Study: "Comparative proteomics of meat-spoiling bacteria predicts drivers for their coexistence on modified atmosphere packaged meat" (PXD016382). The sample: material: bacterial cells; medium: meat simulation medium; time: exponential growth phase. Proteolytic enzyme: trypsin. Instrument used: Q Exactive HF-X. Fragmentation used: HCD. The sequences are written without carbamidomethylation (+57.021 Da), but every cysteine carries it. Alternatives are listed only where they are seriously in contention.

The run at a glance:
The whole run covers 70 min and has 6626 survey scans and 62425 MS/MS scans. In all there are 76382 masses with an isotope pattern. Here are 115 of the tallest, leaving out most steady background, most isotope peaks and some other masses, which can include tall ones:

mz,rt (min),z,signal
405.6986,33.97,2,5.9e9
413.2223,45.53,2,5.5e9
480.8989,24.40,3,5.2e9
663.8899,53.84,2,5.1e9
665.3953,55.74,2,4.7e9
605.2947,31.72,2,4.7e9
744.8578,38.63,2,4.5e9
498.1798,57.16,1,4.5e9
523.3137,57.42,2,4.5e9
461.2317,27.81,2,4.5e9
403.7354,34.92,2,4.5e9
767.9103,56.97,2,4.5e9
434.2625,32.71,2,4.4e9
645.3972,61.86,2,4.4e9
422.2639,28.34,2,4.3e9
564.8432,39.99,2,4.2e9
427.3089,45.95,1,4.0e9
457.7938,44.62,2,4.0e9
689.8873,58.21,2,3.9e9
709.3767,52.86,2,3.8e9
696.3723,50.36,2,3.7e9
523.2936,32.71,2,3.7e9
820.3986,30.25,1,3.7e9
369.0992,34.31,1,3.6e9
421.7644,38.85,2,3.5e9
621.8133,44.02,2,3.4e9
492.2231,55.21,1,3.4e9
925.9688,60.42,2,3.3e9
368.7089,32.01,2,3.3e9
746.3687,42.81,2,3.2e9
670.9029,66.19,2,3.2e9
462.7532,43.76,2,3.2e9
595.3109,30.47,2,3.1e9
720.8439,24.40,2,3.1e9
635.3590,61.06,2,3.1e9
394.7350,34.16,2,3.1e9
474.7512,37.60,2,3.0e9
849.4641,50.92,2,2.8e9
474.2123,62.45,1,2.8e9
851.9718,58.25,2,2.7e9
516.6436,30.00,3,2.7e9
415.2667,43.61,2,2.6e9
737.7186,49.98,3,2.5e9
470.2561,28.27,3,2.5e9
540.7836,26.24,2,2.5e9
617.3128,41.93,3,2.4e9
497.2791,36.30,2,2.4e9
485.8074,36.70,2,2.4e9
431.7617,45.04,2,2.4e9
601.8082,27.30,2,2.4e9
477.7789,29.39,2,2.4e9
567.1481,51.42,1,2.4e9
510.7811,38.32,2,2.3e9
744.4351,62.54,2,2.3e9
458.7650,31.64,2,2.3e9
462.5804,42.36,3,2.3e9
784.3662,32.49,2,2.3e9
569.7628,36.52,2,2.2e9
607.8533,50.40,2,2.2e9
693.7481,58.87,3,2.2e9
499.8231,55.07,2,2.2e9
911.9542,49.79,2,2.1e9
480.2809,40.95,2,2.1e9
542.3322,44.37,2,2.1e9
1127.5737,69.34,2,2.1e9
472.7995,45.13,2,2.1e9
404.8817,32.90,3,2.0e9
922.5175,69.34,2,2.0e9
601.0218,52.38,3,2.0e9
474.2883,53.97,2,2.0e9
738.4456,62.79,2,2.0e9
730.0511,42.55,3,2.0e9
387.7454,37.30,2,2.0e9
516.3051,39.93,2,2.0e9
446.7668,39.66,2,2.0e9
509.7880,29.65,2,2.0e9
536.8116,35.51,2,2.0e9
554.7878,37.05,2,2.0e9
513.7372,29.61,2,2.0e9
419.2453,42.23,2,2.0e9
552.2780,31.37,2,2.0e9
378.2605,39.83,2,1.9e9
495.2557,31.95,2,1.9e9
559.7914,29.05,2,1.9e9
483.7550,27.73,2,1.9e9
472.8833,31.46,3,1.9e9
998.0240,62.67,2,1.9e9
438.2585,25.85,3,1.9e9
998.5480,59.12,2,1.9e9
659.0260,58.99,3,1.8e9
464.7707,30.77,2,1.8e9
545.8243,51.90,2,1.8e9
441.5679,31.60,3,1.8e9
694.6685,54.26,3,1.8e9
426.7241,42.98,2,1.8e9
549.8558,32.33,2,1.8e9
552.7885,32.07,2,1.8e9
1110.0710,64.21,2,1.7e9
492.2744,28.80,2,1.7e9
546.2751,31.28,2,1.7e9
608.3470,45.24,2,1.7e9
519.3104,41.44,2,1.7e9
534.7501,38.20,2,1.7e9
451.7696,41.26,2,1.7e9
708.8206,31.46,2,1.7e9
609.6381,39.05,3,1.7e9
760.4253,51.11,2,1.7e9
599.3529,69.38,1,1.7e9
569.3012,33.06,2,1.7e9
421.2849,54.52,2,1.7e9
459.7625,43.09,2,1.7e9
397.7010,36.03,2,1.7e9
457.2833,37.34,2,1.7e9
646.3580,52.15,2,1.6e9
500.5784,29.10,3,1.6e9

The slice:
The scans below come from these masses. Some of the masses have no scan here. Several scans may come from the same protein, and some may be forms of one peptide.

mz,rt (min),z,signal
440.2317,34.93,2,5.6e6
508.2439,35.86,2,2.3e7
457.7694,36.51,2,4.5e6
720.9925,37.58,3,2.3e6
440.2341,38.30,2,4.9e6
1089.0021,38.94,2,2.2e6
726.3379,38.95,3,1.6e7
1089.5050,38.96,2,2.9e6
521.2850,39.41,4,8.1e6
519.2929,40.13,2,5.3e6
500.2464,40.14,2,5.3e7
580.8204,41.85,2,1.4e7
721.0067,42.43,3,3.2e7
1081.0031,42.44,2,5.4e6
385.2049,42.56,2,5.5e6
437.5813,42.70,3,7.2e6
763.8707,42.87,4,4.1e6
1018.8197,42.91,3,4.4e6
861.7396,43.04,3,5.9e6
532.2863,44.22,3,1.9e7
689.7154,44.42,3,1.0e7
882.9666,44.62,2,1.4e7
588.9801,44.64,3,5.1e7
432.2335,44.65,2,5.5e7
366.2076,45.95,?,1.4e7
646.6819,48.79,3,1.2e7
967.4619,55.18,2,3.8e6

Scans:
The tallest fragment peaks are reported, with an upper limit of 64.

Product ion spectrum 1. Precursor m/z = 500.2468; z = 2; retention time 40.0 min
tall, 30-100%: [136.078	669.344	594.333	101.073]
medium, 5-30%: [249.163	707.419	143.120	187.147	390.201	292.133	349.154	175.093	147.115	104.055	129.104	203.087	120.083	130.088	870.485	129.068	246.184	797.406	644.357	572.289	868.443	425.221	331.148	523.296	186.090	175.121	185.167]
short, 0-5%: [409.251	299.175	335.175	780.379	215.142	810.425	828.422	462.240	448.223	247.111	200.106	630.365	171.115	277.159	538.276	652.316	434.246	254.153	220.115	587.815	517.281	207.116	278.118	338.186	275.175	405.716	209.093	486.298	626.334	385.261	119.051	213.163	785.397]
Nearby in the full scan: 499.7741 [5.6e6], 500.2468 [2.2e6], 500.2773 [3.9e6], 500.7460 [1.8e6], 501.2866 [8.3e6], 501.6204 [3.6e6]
Hits:
1) MAQPFSYR: 0.99
Source protein: DNA gyrase subunit A (gyrA, A0AAW9K1X2)
Peak labels: 175.12 y(1); 338.19 y(2); 425.22 y(3); 572.29 y(4); 669.34 y(5); 335.18 y(5) 2+; 797.41 y(6); 868.44 y(7); 203.09 b(2); 331.15 b(3); 652.32 y(5)-NH3; 780.38 y(6)-NH3; 390.20 y(6)-H2O 2+; 175.09 a(2); 200.11 AQ internal; 101.07 Imm-Q; 104.06 Imm-M; 120.08 Imm-F; 136.08 Imm-Y
Probable co-eluting peptide: GAYIANYVK/2 at m/z 499.77, with 129.07 b(2); 147.12 y(1); 246.18 y(2); 292.13 b(3); 409.25 y(3); 523.30 y(4); 594.33 y(5); 707.42 y(6); 870.49 y(7)

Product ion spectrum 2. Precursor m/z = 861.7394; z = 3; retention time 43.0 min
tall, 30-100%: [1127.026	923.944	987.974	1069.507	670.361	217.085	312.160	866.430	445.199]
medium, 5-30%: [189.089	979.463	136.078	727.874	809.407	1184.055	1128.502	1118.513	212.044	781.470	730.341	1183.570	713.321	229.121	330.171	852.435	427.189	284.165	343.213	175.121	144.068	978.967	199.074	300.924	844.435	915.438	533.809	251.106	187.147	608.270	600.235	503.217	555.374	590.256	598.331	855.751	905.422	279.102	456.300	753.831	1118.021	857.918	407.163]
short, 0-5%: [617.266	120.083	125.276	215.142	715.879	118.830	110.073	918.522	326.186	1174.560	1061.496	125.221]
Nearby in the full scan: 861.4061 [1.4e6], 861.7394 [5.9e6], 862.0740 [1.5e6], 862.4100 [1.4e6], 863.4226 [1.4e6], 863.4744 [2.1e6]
Hits:
1) DTIDYQDNYDGSEREPEVLPAR picked at isotope +1: 0.99
Source protein: DNA gyrase subunit A (gyrA, A0AAW9K1X2)
Peak labels: 175.12 y(1); 343.21 y(3); 456.30 y(4); 555.37 y(5); 781.47 y(7); 533.81 y(9) 2+; 598.33 y(10) 2+; 670.36 y(12) 2+; 727.87 y(13) 2+; 809.41 y(14) 2+; 866.43 y(15) 2+; 923.94 y(16) 2+; 987.97 y(17) 2+; 1069.51 y(18) 2+; 1127.03 y(19) 2+; 1183.57 y(20) 2+; 217.09 b(2); 330.17 b(3); 445.20 b(4); 608.27 b(5); 326.19 y(3)-NH3; 857.92 y(15)-NH3 2+; 915.44 y(16)-NH3 2+; 978.97 y(17)-H2O 2+; 979.46 y(17)-NH3 2+; 1118.02 y(19)-H2O 2+; 1118.51 y(19)-NH3 2+; 1174.56 y(20)-H2O 2+; 199.07 b(2)-H2O; 312.16 b(3)-H2O; 427.19 b(4)-H2O; 590.26 b(5)-H2O; 189.09 a(2); 187.15 TI-CO internal; 215.14 TI internal; 229.12 ID internal; 251.11 DY-CO internal; 279.10 DY internal; 407.16 DYQ internal; 136.08 Imm-Y

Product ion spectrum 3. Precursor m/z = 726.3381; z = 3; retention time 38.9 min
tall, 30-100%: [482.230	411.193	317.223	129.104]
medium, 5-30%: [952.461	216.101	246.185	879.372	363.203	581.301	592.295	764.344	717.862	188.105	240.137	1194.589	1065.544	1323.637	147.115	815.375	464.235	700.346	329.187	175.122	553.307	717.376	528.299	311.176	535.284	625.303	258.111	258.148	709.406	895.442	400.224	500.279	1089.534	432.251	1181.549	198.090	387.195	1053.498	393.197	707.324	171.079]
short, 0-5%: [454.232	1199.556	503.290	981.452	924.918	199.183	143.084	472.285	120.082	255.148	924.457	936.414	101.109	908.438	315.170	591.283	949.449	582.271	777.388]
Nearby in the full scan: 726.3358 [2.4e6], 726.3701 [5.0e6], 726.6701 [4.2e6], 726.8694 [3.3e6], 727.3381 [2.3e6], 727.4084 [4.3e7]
Hits:
1) NTLVDGHGNFGSVDGDGAAAM(+15.99)R: 0.99
Source protein: DNA gyrase subunit A (gyrA, A0AAW9K1X2)
Peak labels: 175.12 y(1); 393.20 y(3); 464.24 y(4); 592.30 y(6); 707.32 y(7); 764.34 y(8); 879.37 y(9); 924.92 y(19) 2+; 981.45 y(20) 2+; 216.10 b(2); 329.19 b(3); 908.44 b(9); 1199.56 b(12); 528.30 y(6)-CH4SO; 700.35 y(8)-CH4SO; 815.38 y(9)-CH4SO; 949.45 y(20)-CH4SO 2+; 198.09 b(2)-H2O; 311.18 b(3)-H2O; 1181.55 b(12)-H2O; 591.28 b(12)-H2O 2+; 188.11 a(2); 120.08 Imm-F
Probable co-eluting peptide: KEELGGNVFDSTR/2 at m/z 726.37, with 258.15 b(2); 363.20 y(3); 387.20 b(3); 500.28 b(4); 625.30 y(5); 895.44 y(8); 952.46 y(9); 1065.54 y(10); 1089.53 b(10); 1194.59 y(11); 1323.64 y(12)

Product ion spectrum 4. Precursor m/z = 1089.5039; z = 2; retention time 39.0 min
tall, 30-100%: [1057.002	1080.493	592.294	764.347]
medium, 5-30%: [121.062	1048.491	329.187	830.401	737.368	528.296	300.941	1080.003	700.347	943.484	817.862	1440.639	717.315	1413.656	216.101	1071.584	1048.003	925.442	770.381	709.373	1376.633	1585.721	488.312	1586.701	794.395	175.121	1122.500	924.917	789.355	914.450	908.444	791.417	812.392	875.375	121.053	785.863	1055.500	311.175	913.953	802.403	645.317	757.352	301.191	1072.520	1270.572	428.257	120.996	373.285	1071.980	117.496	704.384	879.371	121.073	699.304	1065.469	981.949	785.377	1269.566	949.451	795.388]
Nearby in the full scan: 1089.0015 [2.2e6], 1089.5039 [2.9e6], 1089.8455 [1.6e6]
Hits:
1) NTLVDGHGNFGSVDGDGAAAM(+15.99)R picked at isotope +1: 0.99
Source protein: DNA gyrase subunit A (gyrA, A0AAW9K1X2)
Peak labels: 175.12 y(1); 592.29 y(6); 764.35 y(8); 879.37 y(9); 1065.47 y(11); 1122.50 y(12); 1269.57 y(13); 1440.64 y(15); 789.36 y(16) 2+; 817.86 y(17) 2+; 875.38 y(18) 2+; 924.92 y(19) 2+; 216.10 b(2); 329.19 b(3); 428.26 b(4); 737.37 b(7); 794.40 b(8); 908.44 b(9); 1055.50 b(10); 1413.66 b(14); 1585.72 b(16); 528.30 y(6)-CH4SO; 700.35 y(8)-CH4SO; 914.45 y(10)-CH4SO; 1376.63 y(15)-CH4SO; 757.35 y(16)-CH4SO 2+; 785.86 y(17)-CH4SO 2+; 311.18 b(3)-H2O; 301.19 a(3); 709.37 a(7); 1057.00 prec-CH4SO 2+; 1080.00 prec-H2O 2+; 1080.49 prec-NH3 2+; 1270.57 y(13) 13C

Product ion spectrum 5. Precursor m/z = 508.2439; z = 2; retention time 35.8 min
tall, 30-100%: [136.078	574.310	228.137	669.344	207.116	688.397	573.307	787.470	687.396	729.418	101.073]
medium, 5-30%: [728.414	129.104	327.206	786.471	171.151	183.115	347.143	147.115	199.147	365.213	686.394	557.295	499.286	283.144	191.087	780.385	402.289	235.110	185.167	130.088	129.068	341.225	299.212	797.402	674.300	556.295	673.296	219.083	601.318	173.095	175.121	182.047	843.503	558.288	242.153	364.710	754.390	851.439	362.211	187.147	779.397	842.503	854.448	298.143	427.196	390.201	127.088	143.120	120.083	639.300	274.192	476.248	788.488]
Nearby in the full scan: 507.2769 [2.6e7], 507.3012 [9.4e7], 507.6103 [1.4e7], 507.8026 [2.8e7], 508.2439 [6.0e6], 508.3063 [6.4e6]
Compared with scan 1, this peptide measures about 15.99 Da heavier. Recurring here: that scan's y(1), y(5) and y(6). Shifted by that mass: that scan's b(2) to 219.08, b(3) to 347.14.
Hits:
1) M(+15.99)AQPFSYR: 0.90
Source protein: DNA gyrase subunit A (gyrA, A0AAW9K1X2)
Peak labels: 175.12 y(1); 669.34 y(5); 797.40 y(6); 219.08 b(2); 347.14 b(3); 779.40 y(6)-H2O; 780.39 y(6)-NH3; 390.20 y(6)-H2O 2+; 283.14 b(3)-CH4SO; 191.09 a(2); 101.07 Imm-Q; 120.08 Imm-F; 136.08 Imm-Y
Probable co-eluting peptide: GAVVLPNGTGK/2 at m/z 506.80, with 129.07 b(2); 147.12 y(1); 228.14 b(3); 327.21 b(4); 362.21 y(4); 573.31 y(6); 686.39 y(7)

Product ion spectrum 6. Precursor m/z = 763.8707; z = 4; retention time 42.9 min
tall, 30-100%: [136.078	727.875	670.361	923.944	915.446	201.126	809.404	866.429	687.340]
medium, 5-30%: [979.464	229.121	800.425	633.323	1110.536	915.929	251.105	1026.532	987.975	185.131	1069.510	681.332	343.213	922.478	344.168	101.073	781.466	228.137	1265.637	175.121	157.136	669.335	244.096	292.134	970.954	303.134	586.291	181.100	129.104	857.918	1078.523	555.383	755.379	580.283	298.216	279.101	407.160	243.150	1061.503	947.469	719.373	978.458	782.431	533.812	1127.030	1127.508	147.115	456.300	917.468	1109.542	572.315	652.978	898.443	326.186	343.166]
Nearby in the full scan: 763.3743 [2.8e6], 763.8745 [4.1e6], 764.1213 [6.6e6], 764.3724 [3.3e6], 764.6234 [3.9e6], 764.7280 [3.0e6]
Hits:
1) DINKDTIDYQDNYDGSEREPEVLPAR: 0.99
Source protein: DNA gyrase subunit A (gyrA, A0AAW9K1X2)
Peak labels: 175.12 y(1); 343.21 y(3); 456.30 y(4); 781.47 y(7); 533.81 y(9) 2+; 670.36 y(12) 2+; 727.88 y(13) 2+; 809.40 y(14) 2+; 866.43 y(15) 2+; 923.94 y(16) 2+; 987.98 y(17) 2+; 1069.51 y(18) 2+; 1127.03 y(19) 2+; 229.12 b(2); 343.17 b(3); 586.29 b(5); 687.34 b(6); 800.43 b(7); 915.45 b(8); 1078.52 b(9); 326.19 y(3)-NH3; 857.92 y(15)-NH3 2+; 979.46 y(17)-NH3 2+; 669.34 b(6)-H2O; 201.13 a(2); 228.14 IN internal; 243.15 NK internal; 244.10 QD internal; 251.11 DY-CO internal; 279.10 DY internal; 292.13 YQ internal; 407.16 DYQ internal; 101.07 Imm-Q; 136.08 Imm-Y
Probable co-eluting peptide: AILEGAQASNAPVM(+15.99)IQTSM(+15.99)GAAK/3 at m/z 764.39, with 147.12 y(1); 185.13 b(2); 298.22 b(3); 580.28 y(6); 681.33 y(7); 922.48 y(9); 1026.53 b(11); 1265.64 y(12)

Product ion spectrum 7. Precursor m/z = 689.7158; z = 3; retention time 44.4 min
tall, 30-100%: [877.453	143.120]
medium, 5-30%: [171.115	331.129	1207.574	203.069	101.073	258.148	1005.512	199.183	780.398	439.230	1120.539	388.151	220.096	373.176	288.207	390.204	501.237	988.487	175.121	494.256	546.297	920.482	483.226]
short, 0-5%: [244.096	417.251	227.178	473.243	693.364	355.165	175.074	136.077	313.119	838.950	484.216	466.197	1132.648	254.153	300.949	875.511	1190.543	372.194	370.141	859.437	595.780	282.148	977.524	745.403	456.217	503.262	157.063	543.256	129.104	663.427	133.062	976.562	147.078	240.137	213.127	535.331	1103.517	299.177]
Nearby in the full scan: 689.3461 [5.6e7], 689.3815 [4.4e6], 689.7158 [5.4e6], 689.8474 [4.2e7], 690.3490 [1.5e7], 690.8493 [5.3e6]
Hits:
1) ILYGMNELGVTPDKPYKK picked at isotope +1: 0.90
Source protein: DNA gyrase subunit A (gyrA, A0AAW9K1X2)
Peak labels: 535.33 y(4); 663.43 y(5); 875.51 y(7); 976.56 y(8); 1132.65 y(10); 838.95 y(15) 2+; 920.48 y(16) 2+; 227.18 b(2); 129.10 y(1)-H2O; 199.18 a(2); 136.08 Imm-Y

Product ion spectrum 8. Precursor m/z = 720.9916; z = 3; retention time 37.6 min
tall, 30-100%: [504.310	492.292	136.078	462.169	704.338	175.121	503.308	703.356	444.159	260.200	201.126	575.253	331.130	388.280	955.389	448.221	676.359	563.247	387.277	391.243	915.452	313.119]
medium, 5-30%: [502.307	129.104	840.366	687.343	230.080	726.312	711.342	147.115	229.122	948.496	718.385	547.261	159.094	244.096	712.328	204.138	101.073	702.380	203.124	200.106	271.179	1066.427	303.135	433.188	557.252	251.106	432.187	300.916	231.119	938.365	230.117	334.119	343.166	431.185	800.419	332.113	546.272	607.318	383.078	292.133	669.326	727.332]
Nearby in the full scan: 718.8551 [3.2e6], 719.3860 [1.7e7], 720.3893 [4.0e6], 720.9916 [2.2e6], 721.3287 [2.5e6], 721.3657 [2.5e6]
Relative to scan 6, the neutral mass is about 891.50 Da lighter. The peaks in common include scan 6's b(2), b(3), b(6), b(7), b(8) and y(1).
Hits:
1) DINKDTIDYQDNYDGSER: 0.99
Source protein: DNA gyrase subunit A (gyrA, A0AAW9K1X2)
Peak labels: 175.12 y(1); 448.22 y(4); 563.25 y(5); 726.31 y(6); 840.37 y(7); 955.39 y(8); 229.12 b(2); 343.17 b(3); 687.34 b(6); 800.42 b(7); 915.45 b(8); 938.37 y(8)-NH3; 1066.43 y(9)-NH3; 669.33 b(6)-H2O; 201.13 a(2); 101.07 Imm-Q; 136.08 Imm-Y

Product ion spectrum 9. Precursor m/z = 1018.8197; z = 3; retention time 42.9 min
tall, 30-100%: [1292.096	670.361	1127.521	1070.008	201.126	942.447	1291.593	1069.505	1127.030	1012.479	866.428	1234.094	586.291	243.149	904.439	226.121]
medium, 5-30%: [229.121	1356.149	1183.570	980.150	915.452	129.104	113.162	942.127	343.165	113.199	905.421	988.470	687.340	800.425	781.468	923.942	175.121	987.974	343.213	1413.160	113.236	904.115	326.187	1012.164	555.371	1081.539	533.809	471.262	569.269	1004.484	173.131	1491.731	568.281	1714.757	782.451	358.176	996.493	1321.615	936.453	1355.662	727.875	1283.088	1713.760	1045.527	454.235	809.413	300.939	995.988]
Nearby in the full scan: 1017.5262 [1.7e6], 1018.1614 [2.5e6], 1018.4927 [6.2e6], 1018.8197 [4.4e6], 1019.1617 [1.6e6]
Hits:
1) DINKDTIDYQDNYDGSEREPEVLPAR picked at isotope +2: 0.98
Source protein: DNA gyrase subunit A (gyrA, A0AAW9K1X2)
Peak labels: 175.12 y(1); 343.21 y(3); 555.37 y(5); 781.47 y(7); 533.81 y(9) 2+; 670.36 y(12) 2+; 727.88 y(13) 2+; 809.41 y(14) 2+; 866.43 y(15) 2+; 923.94 y(16) 2+; 987.97 y(17) 2+; 1069.51 y(18) 2+; 1127.03 y(19) 2+; 1183.57 y(20) 2+; 1234.09 y(21) 2+; 1291.59 y(22) 2+; 1355.66 y(23) 2+; 229.12 b(2); 343.17 b(3); 471.26 b(4); 586.29 b(5); 687.34 b(6); 800.43 b(7); 915.45 b(8); 1321.62 b(11); 1713.76 b(14); 326.19 y(3)-NH3; 1283.09 y(22)-NH3 2+; 454.24 b(4)-NH3; 568.28 b(5)-H2O; 569.27 b(5)-NH3; 201.13 a(2); 1012.16 prec-H2O 3+; 1012.48 prec-NH3 3+; 243.15 NK internal; 358.18 NKD internal; 988.47 y(17) 2+ 13C; 1070.01 y(18) 2+ 13C; 1292.10 y(22) 2+ 13C; 1714.76 b(14) 13C

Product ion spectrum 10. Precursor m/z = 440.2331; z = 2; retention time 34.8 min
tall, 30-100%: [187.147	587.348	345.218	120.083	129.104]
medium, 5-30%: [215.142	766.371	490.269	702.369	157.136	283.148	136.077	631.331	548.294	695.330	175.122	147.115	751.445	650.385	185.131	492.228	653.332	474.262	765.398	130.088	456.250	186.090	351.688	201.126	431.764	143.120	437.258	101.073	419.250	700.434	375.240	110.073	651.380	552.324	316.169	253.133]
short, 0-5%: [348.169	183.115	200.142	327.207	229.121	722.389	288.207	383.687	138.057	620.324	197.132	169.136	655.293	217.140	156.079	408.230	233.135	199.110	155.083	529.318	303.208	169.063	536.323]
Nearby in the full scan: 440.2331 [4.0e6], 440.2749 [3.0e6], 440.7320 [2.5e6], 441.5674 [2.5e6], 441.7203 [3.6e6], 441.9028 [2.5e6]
Hits:
1) IAM(+15.99)EMLR: 0.99
Source protein: DNA gyrase subunit A (gyrA, A0AAW9K1X2)
Peak labels: 175.12 y(1); 288.21 y(2); 419.25 y(3); 548.29 y(4); 695.33 y(5); 348.17 y(5) 2+; 766.37 y(6); 383.69 y(6) 2+; 185.13 b(2); 631.33 y(5)-CH4SO; 316.17 y(5)-CH4SO 2+; 702.37 y(6)-CH4SO; 351.69 y(6)-CH4SO 2+; 157.14 a(2); 408.23 prec-CH4SO 2+

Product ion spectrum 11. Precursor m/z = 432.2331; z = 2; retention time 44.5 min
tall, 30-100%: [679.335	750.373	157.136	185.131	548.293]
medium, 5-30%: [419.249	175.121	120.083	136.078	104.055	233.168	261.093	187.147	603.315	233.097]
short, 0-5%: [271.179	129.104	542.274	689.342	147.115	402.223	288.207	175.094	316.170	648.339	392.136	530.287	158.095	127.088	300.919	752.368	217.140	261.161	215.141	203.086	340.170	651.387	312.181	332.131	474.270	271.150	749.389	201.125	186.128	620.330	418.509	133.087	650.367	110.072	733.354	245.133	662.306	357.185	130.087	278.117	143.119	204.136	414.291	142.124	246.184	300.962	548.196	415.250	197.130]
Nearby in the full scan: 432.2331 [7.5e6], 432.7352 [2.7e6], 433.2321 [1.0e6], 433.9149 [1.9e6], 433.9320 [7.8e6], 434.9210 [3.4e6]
Relative to scan 10, this peptide measures about 16.00 Da lighter. The peaks in common include that scan's b(2), y(1), y(2), y(3) and y(4). Moved by the same mass, divided by the ion's charge: that scan's y(5) to 679.34, y(5) 2+ to 340.17, y(6) to 750.37.
Hits:
1) IAMEMLR: 0.99
Source protein: DNA gyrase subunit A (gyrA, A0AAW9K1X2)
Peak labels: 175.12 y(1); 288.21 y(2); 419.25 y(3); 548.29 y(4); 679.34 y(5); 340.17 y(5) 2+; 750.37 y(6); 185.13 b(2); 316.17 b(3); 689.34 b(6); 158.10 y(1)-NH3; 271.18 y(2)-NH3; 402.22 y(3)-NH3; 530.29 y(4)-H2O; 662.31 y(5)-NH3; 733.35 y(6)-NH3; 157.14 a(2); 203.09 AM internal; 217.14 ML-CO internal; 233.10 ME-CO internal; 245.13 ML internal; 261.09 ME internal; 332.13 AME internal; 392.14 MEM internal; 104.06 Imm-M

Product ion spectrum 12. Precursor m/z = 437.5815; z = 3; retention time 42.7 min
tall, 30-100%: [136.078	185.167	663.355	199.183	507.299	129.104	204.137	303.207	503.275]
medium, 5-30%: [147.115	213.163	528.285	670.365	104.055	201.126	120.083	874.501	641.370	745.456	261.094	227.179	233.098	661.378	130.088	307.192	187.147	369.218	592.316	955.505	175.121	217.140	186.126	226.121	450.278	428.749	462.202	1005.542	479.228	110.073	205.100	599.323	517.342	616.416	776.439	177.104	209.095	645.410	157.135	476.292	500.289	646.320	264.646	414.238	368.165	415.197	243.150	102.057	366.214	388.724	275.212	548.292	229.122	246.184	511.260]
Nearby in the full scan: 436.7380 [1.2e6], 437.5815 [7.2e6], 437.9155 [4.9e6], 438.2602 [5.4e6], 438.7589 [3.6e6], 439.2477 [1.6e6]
Hits:
1) INKGDIYGFVGK: 0.99
Source protein: ATP-binding cassette domain-containing protein (RAK27_04960, A0AAW9K423)
Peak labels: 147.12 y(1); 204.14 y(2); 303.21 y(3); 450.28 y(4); 507.30 y(5); 670.37 y(6); 955.51 y(9); 599.32 y(11) 2+; 528.29 b(5); 264.65 b(5) 2+; 641.37 b(6); 129.10 y(1)-H2O; 130.09 y(1)-NH3; 186.13 y(2)-H2O; 511.26 b(5)-NH3; 500.29 a(5); 368.17 YGF internal; 414.24 KGDI internal; 415.20 NKGD internal; 120.08 Imm-F; 136.08 Imm-Y

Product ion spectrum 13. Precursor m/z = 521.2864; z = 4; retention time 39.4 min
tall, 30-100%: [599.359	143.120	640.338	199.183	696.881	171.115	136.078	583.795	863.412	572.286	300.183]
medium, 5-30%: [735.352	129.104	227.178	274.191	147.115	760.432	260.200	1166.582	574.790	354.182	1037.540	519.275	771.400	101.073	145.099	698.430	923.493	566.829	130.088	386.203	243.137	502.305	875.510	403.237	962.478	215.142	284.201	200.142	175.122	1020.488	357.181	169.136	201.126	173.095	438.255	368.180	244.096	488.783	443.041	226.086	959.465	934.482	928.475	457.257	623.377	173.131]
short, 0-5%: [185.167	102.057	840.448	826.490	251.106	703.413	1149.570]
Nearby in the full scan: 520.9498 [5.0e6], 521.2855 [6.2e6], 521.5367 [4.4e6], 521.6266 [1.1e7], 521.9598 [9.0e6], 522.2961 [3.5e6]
Hits:
1) ILYGM(+15.99)NELGVTPDKPYKK: 0.90
Source protein: DNA gyrase subunit A (gyrA, A0AAW9K1X2)
Peak labels: 147.12 y(1); 875.51 y(7); 438.26 y(7) 2+; 488.78 y(8) 2+; 566.83 y(10) 2+; 623.38 y(11) 2+; 928.48 y(16) 2+; 227.18 b(2); 129.10 y(1)-H2O; 130.09 y(1)-NH3; 199.18 a(2); 102.06 Imm-E; 136.08 Imm-Y
Probable co-eluting peptide: AVIIENYGGKEELK/3 at m/z 521.63, with 171.12 b(2); 260.20 y(2); 284.20 b(3); 760.43 y(7); 923.49 y(8); 1037.54 y(9); 1166.58 y(10)

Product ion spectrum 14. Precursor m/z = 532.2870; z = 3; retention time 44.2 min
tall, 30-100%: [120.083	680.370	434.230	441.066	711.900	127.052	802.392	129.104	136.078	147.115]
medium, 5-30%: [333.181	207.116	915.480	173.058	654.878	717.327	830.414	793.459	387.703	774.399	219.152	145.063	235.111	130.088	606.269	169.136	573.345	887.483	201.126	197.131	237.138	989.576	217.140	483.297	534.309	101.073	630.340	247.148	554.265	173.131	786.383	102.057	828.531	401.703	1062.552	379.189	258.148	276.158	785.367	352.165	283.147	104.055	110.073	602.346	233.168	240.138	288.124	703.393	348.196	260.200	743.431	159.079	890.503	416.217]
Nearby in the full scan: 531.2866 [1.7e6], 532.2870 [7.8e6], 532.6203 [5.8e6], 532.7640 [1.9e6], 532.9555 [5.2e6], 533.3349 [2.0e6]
Hits:
1) GDNYRPVIFVTGEK: 0.99
Source protein: Peptide methionine sulfoxide reductase MsrA (msrA, A0AAW9KA66)
Peak labels: 147.12 y(1); 276.16 y(2); 333.18 y(3); 434.23 y(4); 680.37 y(6); 793.46 y(7); 989.58 y(9); 573.35 y(10) 2+; 654.88 y(11) 2+; 711.90 y(12) 2+; 173.06 b(2); 606.27 b(5); 352.17 b(6) 2+; 802.39 b(7); 401.70 b(7) 2+; 915.48 b(8); 1062.55 b(9); 129.10 y(1)-H2O; 130.09 y(1)-NH3; 258.15 y(2)-H2O; 416.22 y(4)-H2O; 703.39 y(12)-NH3 2+; 785.37 b(7)-NH3; 145.06 a(2); 774.40 a(7); 887.48 a(8); 159.08 TG internal; 169.14 PV-CO internal; 173.13 VT-CO internal; 197.13 PV internal; 201.13 VT internal; 219.15 FV-CO internal; 247.15 FV internal; 288.12 TGE internal; 348.20 FVT internal; 102.06 Imm-E; 120.08 Imm-F; 136.08 Imm-Y

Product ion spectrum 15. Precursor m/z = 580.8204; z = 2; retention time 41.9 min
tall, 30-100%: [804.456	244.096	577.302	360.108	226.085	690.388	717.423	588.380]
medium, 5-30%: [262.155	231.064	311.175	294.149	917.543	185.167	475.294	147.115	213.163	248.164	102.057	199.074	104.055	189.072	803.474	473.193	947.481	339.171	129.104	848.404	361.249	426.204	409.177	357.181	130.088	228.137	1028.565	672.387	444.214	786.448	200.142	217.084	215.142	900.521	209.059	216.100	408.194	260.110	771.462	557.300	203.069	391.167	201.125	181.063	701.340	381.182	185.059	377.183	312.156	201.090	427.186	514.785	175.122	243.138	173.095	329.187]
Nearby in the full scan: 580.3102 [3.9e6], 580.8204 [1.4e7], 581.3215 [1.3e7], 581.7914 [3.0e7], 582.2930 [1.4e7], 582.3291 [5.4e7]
Hits:
1) ENISEINLTK: 0.99
Source protein: DNA gyrase subunit A (gyrA, A0AAW9K1X2)
Peak labels: 147.12 y(1); 248.16 y(2); 361.25 y(3); 475.29 y(4); 588.38 y(5); 717.42 y(6); 804.46 y(7); 917.54 y(8); 244.10 b(2); 357.18 b(3); 444.21 b(4); 129.10 y(1)-H2O; 130.09 y(1)-NH3; 786.45 y(7)-H2O; 900.52 y(8)-NH3; 226.09 b(2)-H2O; 339.17 b(3)-H2O; 426.20 b(4)-H2O; 427.19 b(4)-NH3; 102.06 a(1); 216.10 a(2); 329.19 a(3); 199.07 SE-H2O internal; 200.14 NI-CO internal; 201.13 IS internal; 215.14 LT internal; 217.08 SE internal; 228.14 NI internal; 243.14 EI internal
Probable co-eluting peptide: DDELITVDSR/2 at m/z 581.79, with 175.12 y(1); 231.06 b(2); 262.16 y(2); 360.11 b(3); 377.18 y(3); 473.19 b(4); 577.30 y(5); 690.39 y(6); 803.47 y(7)

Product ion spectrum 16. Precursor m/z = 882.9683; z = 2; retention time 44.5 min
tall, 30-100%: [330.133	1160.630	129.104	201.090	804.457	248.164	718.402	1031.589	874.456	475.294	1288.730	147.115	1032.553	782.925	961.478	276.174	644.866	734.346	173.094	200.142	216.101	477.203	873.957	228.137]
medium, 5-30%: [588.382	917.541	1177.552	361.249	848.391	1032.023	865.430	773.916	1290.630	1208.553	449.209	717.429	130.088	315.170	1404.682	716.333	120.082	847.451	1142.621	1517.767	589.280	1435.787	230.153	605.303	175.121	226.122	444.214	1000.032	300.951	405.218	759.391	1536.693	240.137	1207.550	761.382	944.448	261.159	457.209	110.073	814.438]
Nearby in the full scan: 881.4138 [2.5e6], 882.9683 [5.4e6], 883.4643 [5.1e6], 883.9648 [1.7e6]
Against scan 15, the neutral mass is about 604.30 Da heavier. Shared peaks include that scan's y(1), y(2), y(3), y(4), y(5), y(6), y(7) and y(8). Shifted by that mass: that scan's b(2) to 848.39 (b(7) here), b(3) to 961.48 (b(8) here).
Hits:
1) AEEFKENISEINLTK: 0.99
Source protein: DNA gyrase subunit A (gyrA, A0AAW9K1X2)
Peak labels: 147.12 y(1); 248.16 y(2); 361.25 y(3); 475.29 y(4); 588.38 y(5); 717.43 y(6); 804.46 y(7); 917.54 y(8); 1031.59 y(9); 1160.63 y(10); 1288.73 y(11); 644.87 y(11) 2+; 1435.79 y(12); 718.40 y(12) 2+; 782.93 y(13) 2+; 847.45 y(14) 2+; 201.09 b(2); 330.13 b(3); 477.20 b(4); 605.30 b(5); 734.35 b(6); 848.39 b(7); 961.48 b(8); 1177.55 b(10); 589.28 b(10) 2+; 1290.63 b(11); 1404.68 b(12); 1517.77 b(13); 759.39 b(13) 2+; 129.10 y(1)-H2O; 130.09 y(1)-NH3; 230.15 y(2)-H2O; 1142.62 y(10)-H2O; 773.92 y(13)-H2O 2+; 716.33 b(6)-H2O; 944.45 b(8)-NH3; 173.09 a(2); 449.21 a(4); 873.96 prec-H2O 2+; 874.46 prec-NH3 2+; 200.14 NI-CO internal; 228.14 NI internal; 276.17 FK internal; 315.17 NIS internal; 405.22 EFK internal; 444.21 ENIS internal; 120.08 Imm-F

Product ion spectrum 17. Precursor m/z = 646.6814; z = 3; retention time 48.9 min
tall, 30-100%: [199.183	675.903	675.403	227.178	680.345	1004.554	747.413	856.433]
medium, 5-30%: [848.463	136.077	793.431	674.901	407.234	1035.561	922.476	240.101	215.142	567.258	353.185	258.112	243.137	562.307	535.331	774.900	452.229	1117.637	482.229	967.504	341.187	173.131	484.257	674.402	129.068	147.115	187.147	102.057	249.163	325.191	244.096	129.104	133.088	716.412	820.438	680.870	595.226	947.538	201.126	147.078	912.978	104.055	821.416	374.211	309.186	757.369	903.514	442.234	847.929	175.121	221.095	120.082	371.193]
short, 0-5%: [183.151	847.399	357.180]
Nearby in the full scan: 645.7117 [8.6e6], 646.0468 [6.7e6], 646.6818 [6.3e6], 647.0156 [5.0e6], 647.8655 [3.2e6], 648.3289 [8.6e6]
Relative to scan 13, the neutral mass is about 144.09 Da lighter. Shared peaks include scan 13's b(2) and y(1). Shifted by that mass, divided by the ion's charge: that scan's y(16) 2+ to 856.43 (y(15) 2+ here).
Hits:
1) ILYGMNELGVTPDKPYK: 0.99
Source protein: DNA gyrase subunit A (gyrA, A0AAW9K1X2)
Peak labels: 147.12 y(1); 407.23 y(3); 535.33 y(4); 747.41 y(6); 374.21 y(6) 2+; 848.46 y(7); 947.54 y(8); 1004.55 y(9); 1117.64 y(10); 680.87 y(12) 2+; 774.90 y(14) 2+; 856.43 y(15) 2+; 912.98 y(16) 2+; 227.18 b(2); 129.10 y(1)-H2O; 147.08 y(2)-NH3 2+; 199.18 a(2); 341.19 PDK internal; 357.18 NEL internal; 442.23 TPDK internal; 102.06 Imm-E; 104.06 Imm-M; 136.08 Imm-Y
Probable co-eluting peptide: EQLEILDYNR/2 at m/z 646.84, with 175.12 y(1); 258.11 b(2); 452.23 y(3); 567.26 y(4); 680.35 y(5); 793.43 y(6); 922.48 y(7); 1035.56 y(8)

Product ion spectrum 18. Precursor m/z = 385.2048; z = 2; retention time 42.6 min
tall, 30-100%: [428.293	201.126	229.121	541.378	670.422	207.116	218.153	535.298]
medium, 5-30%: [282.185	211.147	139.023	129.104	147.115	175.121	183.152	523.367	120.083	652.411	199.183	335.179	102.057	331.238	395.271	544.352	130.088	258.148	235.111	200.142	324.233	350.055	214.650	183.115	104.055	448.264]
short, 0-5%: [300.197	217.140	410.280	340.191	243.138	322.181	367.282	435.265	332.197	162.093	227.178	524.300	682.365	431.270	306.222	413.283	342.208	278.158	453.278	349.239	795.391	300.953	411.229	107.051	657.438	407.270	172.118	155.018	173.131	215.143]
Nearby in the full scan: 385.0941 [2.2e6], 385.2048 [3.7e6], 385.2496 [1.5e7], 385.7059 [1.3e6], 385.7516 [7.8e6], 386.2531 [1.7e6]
Hits:
1) SFSLGMK: 0.99
Source protein: ATP-binding cassette domain-containing protein (RAK27_04960, A0AAW9K423)
Peak labels: 147.12 y(1); 278.16 y(2); 335.18 y(3); 448.26 y(4); 535.30 y(5); 682.37 y(6); 235.11 b(2); 129.10 y(1)-H2O; 130.09 y(1)-NH3; 207.12 a(2); 104.06 Imm-M; 120.08 Imm-F
Probable co-eluting peptide: VELPIAK/2 at m/z 385.25, with 218.15 y(2); 229.12 b(2); 331.24 y(3); 342.21 b(3); 428.29 y(4); 541.38 y(5); 670.42 y(6)

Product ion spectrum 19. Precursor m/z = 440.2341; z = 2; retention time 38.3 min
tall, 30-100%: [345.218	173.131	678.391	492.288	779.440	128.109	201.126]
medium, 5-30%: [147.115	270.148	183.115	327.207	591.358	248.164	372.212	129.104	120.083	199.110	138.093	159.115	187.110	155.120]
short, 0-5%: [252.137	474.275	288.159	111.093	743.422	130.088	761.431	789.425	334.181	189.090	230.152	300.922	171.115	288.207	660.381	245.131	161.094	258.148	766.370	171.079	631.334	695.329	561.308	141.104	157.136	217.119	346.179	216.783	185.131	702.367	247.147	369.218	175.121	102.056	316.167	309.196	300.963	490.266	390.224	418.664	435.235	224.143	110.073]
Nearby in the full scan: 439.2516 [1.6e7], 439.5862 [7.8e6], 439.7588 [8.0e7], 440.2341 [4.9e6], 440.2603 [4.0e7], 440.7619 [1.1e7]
The same precursor as scan 10, but 3 min later. A modification may sit on another residue here, which would move the fragments between the two sites. Shared peaks include that scan's b(2), y(1), y(2), y(5) and y(6).
Hits:
1) IAMEM(+15.99)LR: 0.60
2) IAM(+15.99)EMLR: 0.30
Positional isomers that this scan does not fully resolve.
Source protein: DNA gyrase subunit A (gyrA, A0AAW9K1X2)
Peak labels for the first candidate: 175.12 y(1); 288.21 y(2); 695.33 y(5); 766.37 y(6); 185.13 b(2); 631.33 y(5)-CH4SO; 702.37 y(6)-CH4SO; 157.14 a(2); 102.06 Imm-E
Probable co-eluting peptide: VTSVFPTK/2 at m/z 439.76, with 147.12 y(1); 201.13 b(2); 248.16 y(2); 288.16 b(3); 345.22 y(3); 492.29 y(4); 591.36 y(5); 678.39 y(6); 779.44 y(7)

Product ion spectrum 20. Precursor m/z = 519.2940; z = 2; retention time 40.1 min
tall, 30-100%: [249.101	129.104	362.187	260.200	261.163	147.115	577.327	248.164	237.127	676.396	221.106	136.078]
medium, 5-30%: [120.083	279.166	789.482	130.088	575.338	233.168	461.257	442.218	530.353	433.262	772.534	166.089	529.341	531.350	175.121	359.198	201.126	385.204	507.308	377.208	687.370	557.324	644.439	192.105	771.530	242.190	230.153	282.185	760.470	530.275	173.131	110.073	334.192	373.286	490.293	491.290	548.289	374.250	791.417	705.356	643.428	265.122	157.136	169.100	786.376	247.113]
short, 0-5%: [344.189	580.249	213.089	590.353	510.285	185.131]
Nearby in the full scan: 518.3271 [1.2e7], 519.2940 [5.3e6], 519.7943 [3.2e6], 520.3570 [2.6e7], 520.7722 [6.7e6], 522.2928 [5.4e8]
Hits:
1) (-17.03)-QHLVSIETK: 0.99
Source protein: Phage protein (RAK27_09470, A0AAW9K646)
Peak labels: 147.12 y(1); 248.16 y(2); 377.21 y(3); 490.29 y(4); 577.33 y(5); 676.40 y(6); 789.48 y(7); 249.10 b(2); 362.19 b(3); 461.26 b(4); 548.29 b(5); 129.10 y(1)-H2O; 130.09 y(1)-NH3; 230.15 y(2)-H2O; 359.20 y(3)-H2O; 530.28 b(5)-H2O; 221.11 a(2); 334.19 a(3); 433.26 a(4); 510.29 prec-H2O 2+; 173.13 SI-CO internal; 201.13 SI internal; 344.19 IET internal; 110.07 Imm-H

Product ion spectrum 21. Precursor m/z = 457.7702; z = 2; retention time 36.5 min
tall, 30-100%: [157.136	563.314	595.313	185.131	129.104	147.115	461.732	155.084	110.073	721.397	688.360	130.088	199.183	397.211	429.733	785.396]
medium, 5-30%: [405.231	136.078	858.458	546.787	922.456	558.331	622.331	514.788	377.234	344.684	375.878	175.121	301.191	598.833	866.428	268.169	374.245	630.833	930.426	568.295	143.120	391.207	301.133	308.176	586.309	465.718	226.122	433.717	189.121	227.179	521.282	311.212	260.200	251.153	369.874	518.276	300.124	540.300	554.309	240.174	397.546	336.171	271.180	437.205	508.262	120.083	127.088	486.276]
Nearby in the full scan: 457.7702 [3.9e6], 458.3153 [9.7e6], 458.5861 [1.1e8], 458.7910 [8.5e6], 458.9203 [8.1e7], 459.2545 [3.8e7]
Hits:
1) IIPSDIEK: 0.70
2) none of these: 0.30
Source protein: ATP-binding cassette domain-containing protein (RAK27_04960, A0AAW9K423), if the peptide is right
Peak labels: 147.12 y(1); 688.36 y(6); 344.68 y(6) 2+; 227.18 b(2); 130.09 y(1)-NH3; 336.17 y(6)-NH3 2+; 199.18 a(2)

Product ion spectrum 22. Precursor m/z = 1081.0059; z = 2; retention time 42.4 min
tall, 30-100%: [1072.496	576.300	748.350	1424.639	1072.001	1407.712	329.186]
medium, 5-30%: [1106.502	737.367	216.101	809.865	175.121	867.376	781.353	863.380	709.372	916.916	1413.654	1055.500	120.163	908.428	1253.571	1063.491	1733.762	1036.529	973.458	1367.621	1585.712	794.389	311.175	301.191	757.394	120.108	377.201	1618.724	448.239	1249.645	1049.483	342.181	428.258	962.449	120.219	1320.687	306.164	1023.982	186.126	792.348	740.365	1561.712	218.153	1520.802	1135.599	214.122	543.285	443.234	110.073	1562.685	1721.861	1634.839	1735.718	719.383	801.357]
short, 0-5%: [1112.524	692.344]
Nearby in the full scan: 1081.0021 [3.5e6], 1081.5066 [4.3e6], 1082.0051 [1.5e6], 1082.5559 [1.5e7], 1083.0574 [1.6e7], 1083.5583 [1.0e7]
Compared with scan 3, this peptide measures about 16.00 Da lighter. The peaks in common include scan 3's b(2), b(3), b(9) and y(1). Shifted by that mass: that scan's y(3) to 377.20, y(4) to 448.24, y(6) to 576.30, y(8) to 748.35, y(9) to 863.38.
Hits:
1) NTLVDGHGNFGSVDGDGAAAMR: 0.99
Source protein: DNA gyrase subunit A (gyrA, A0AAW9K1X2)
Peak labels: 175.12 y(1); 306.16 y(2); 377.20 y(3); 448.24 y(4); 576.30 y(6); 748.35 y(8); 863.38 y(9); 962.45 y(10); 1049.48 y(11); 1106.50 y(12); 1253.57 y(13); 1367.62 y(14); 1424.64 y(15); 1561.71 y(16); 781.35 y(16) 2+; 1618.72 y(17); 809.87 y(17) 2+; 1733.76 y(18); 867.38 y(18) 2+; 916.92 y(19) 2+; 973.46 y(20) 2+; 1023.98 y(21) 2+; 216.10 b(2); 329.19 b(3); 428.26 b(4); 543.29 b(5); 737.37 b(7); 794.39 b(8); 908.43 b(9); 1055.50 b(10); 1112.52 b(11); 1413.65 b(14); 1585.71 b(16); 801.36 y(17)-NH3 2+; 311.18 b(3)-H2O; 301.19 a(3); 709.37 a(7); 1072.00 prec-H2O 2+; 1072.50 prec-NH3 2+; 214.12 AAA internal; 110.07 Imm-H

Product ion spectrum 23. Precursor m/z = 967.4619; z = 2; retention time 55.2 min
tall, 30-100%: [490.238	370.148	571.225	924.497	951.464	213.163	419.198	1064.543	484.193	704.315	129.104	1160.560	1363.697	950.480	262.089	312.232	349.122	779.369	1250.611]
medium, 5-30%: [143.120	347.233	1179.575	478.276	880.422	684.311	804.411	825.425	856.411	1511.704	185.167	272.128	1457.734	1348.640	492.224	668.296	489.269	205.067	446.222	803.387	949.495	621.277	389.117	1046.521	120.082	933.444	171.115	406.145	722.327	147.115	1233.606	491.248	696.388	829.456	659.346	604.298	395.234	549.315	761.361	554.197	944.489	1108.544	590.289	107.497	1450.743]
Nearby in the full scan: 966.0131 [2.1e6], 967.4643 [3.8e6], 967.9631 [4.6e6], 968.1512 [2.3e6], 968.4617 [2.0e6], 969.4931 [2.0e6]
Hits:
1) KTSETTMTAIDALSNM(+15.99)GF: 0.99
Source protein: Phage protein (RAK27_09470, A0AAW9K646)
Peak labels: 370.15 y(3); 484.19 y(4); 571.23 y(5); 684.31 y(6); 779.37 b(7); 880.42 b(8); 951.46 b(9); 1064.54 b(10); 1179.58 b(11); 590.29 b(11) 2+; 1250.61 b(12); 1363.70 b(13); 1450.74 b(14); 856.41 b(16) 2+; 554.20 y(5)-NH3; 761.36 b(7)-H2O; 933.44 b(9)-H2O; 1046.52 b(10)-H2O; 349.12 SNM(+15.99) internal; 406.15 SNM(+15.99)G internal; 120.08 Imm-F

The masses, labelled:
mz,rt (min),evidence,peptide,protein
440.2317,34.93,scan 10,IAM(+15.99)EMLR,gyrA
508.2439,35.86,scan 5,M(+15.99)AQPFSYR,gyrA
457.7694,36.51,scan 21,IIPSDIEK (uncertain),"ATP-binding cassette domain-containing protein (A0AAW9K423), if the peptide is right"
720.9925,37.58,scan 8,DINKDTIDYQDNYDGSER,gyrA
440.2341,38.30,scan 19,IAMEM(+15.99)LR (site uncertain),gyrA
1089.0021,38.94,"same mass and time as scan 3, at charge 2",NTLVDGHGNFGSVDGDGAAAM(+15.99)R,gyrA
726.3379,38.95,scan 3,NTLVDGHGNFGSVDGDGAAAM(+15.99)R,gyrA
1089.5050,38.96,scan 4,NTLVDGHGNFGSVDGDGAAAM(+15.99)R picked at isotope +1,gyrA
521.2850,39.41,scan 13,ILYGM(+15.99)NELGVTPDKPYKK,gyrA
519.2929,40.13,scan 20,(-17.03)-QHLVSIETK,Phage protein (A0AAW9K646)
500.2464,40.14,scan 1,MAQPFSYR,gyrA
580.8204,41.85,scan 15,ENISEINLTK,gyrA
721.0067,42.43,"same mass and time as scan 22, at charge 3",NTLVDGHGNFGSVDGDGAAAMR,gyrA
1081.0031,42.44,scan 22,NTLVDGHGNFGSVDGDGAAAMR,gyrA
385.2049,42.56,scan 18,SFSLGMK,ATP-binding cassette domain-containing protein (A0AAW9K423)
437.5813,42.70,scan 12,INKGDIYGFVGK,ATP-binding cassette domain-containing protein (A0AAW9K423)
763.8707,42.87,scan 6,DINKDTIDYQDNYDGSEREPEVLPAR,gyrA
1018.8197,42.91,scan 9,DINKDTIDYQDNYDGSEREPEVLPAR picked at isotope +2,gyrA
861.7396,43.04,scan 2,DTIDYQDNYDGSEREPEVLPAR picked at isotope +1,gyrA
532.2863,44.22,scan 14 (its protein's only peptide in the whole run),GDNYRPVIFVTGEK,msrA (rests on one peptide)
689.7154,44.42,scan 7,ILYGMNELGVTPDKPYKK picked at isotope +1,gyrA
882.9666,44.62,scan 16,AEEFKENISEINLTK,gyrA
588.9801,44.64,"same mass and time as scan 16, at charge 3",AEEFKENISEINLTK,gyrA
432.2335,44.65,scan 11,IAMEMLR,gyrA
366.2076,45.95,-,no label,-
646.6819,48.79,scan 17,ILYGMNELGVTPDKPYK,gyrA
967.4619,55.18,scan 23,KTSETTMTAIDALSNM(+15.99)GF,Phage protein (A0AAW9K646)

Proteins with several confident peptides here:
- Scans 1, 2, 3, 4, 5, 6, 7, 8, 9, 10, 11, 13, 15, 16, 17, 19 and 22: 10 peptides of DNA gyrase subunit A (gyrA, A0AAW9K1X2). These scans cover residues 2-16, 49-66, 93-122 and 131-163 of its 849 residues.
- Scans 12 and 18: 2 peptides of ATP-binding cassette domain-containing protein (RAK27_04960, A0AAW9K423). These scans cover residues 28-39 and 133-139 of its 310 residues. Scan 21 may belong here too.
- Scans 20 and 23: 2 peptides of Phage protein (RAK27_09470, A0AAW9K646). These scans cover residues 56-64 and 72-89 of its 89 residues.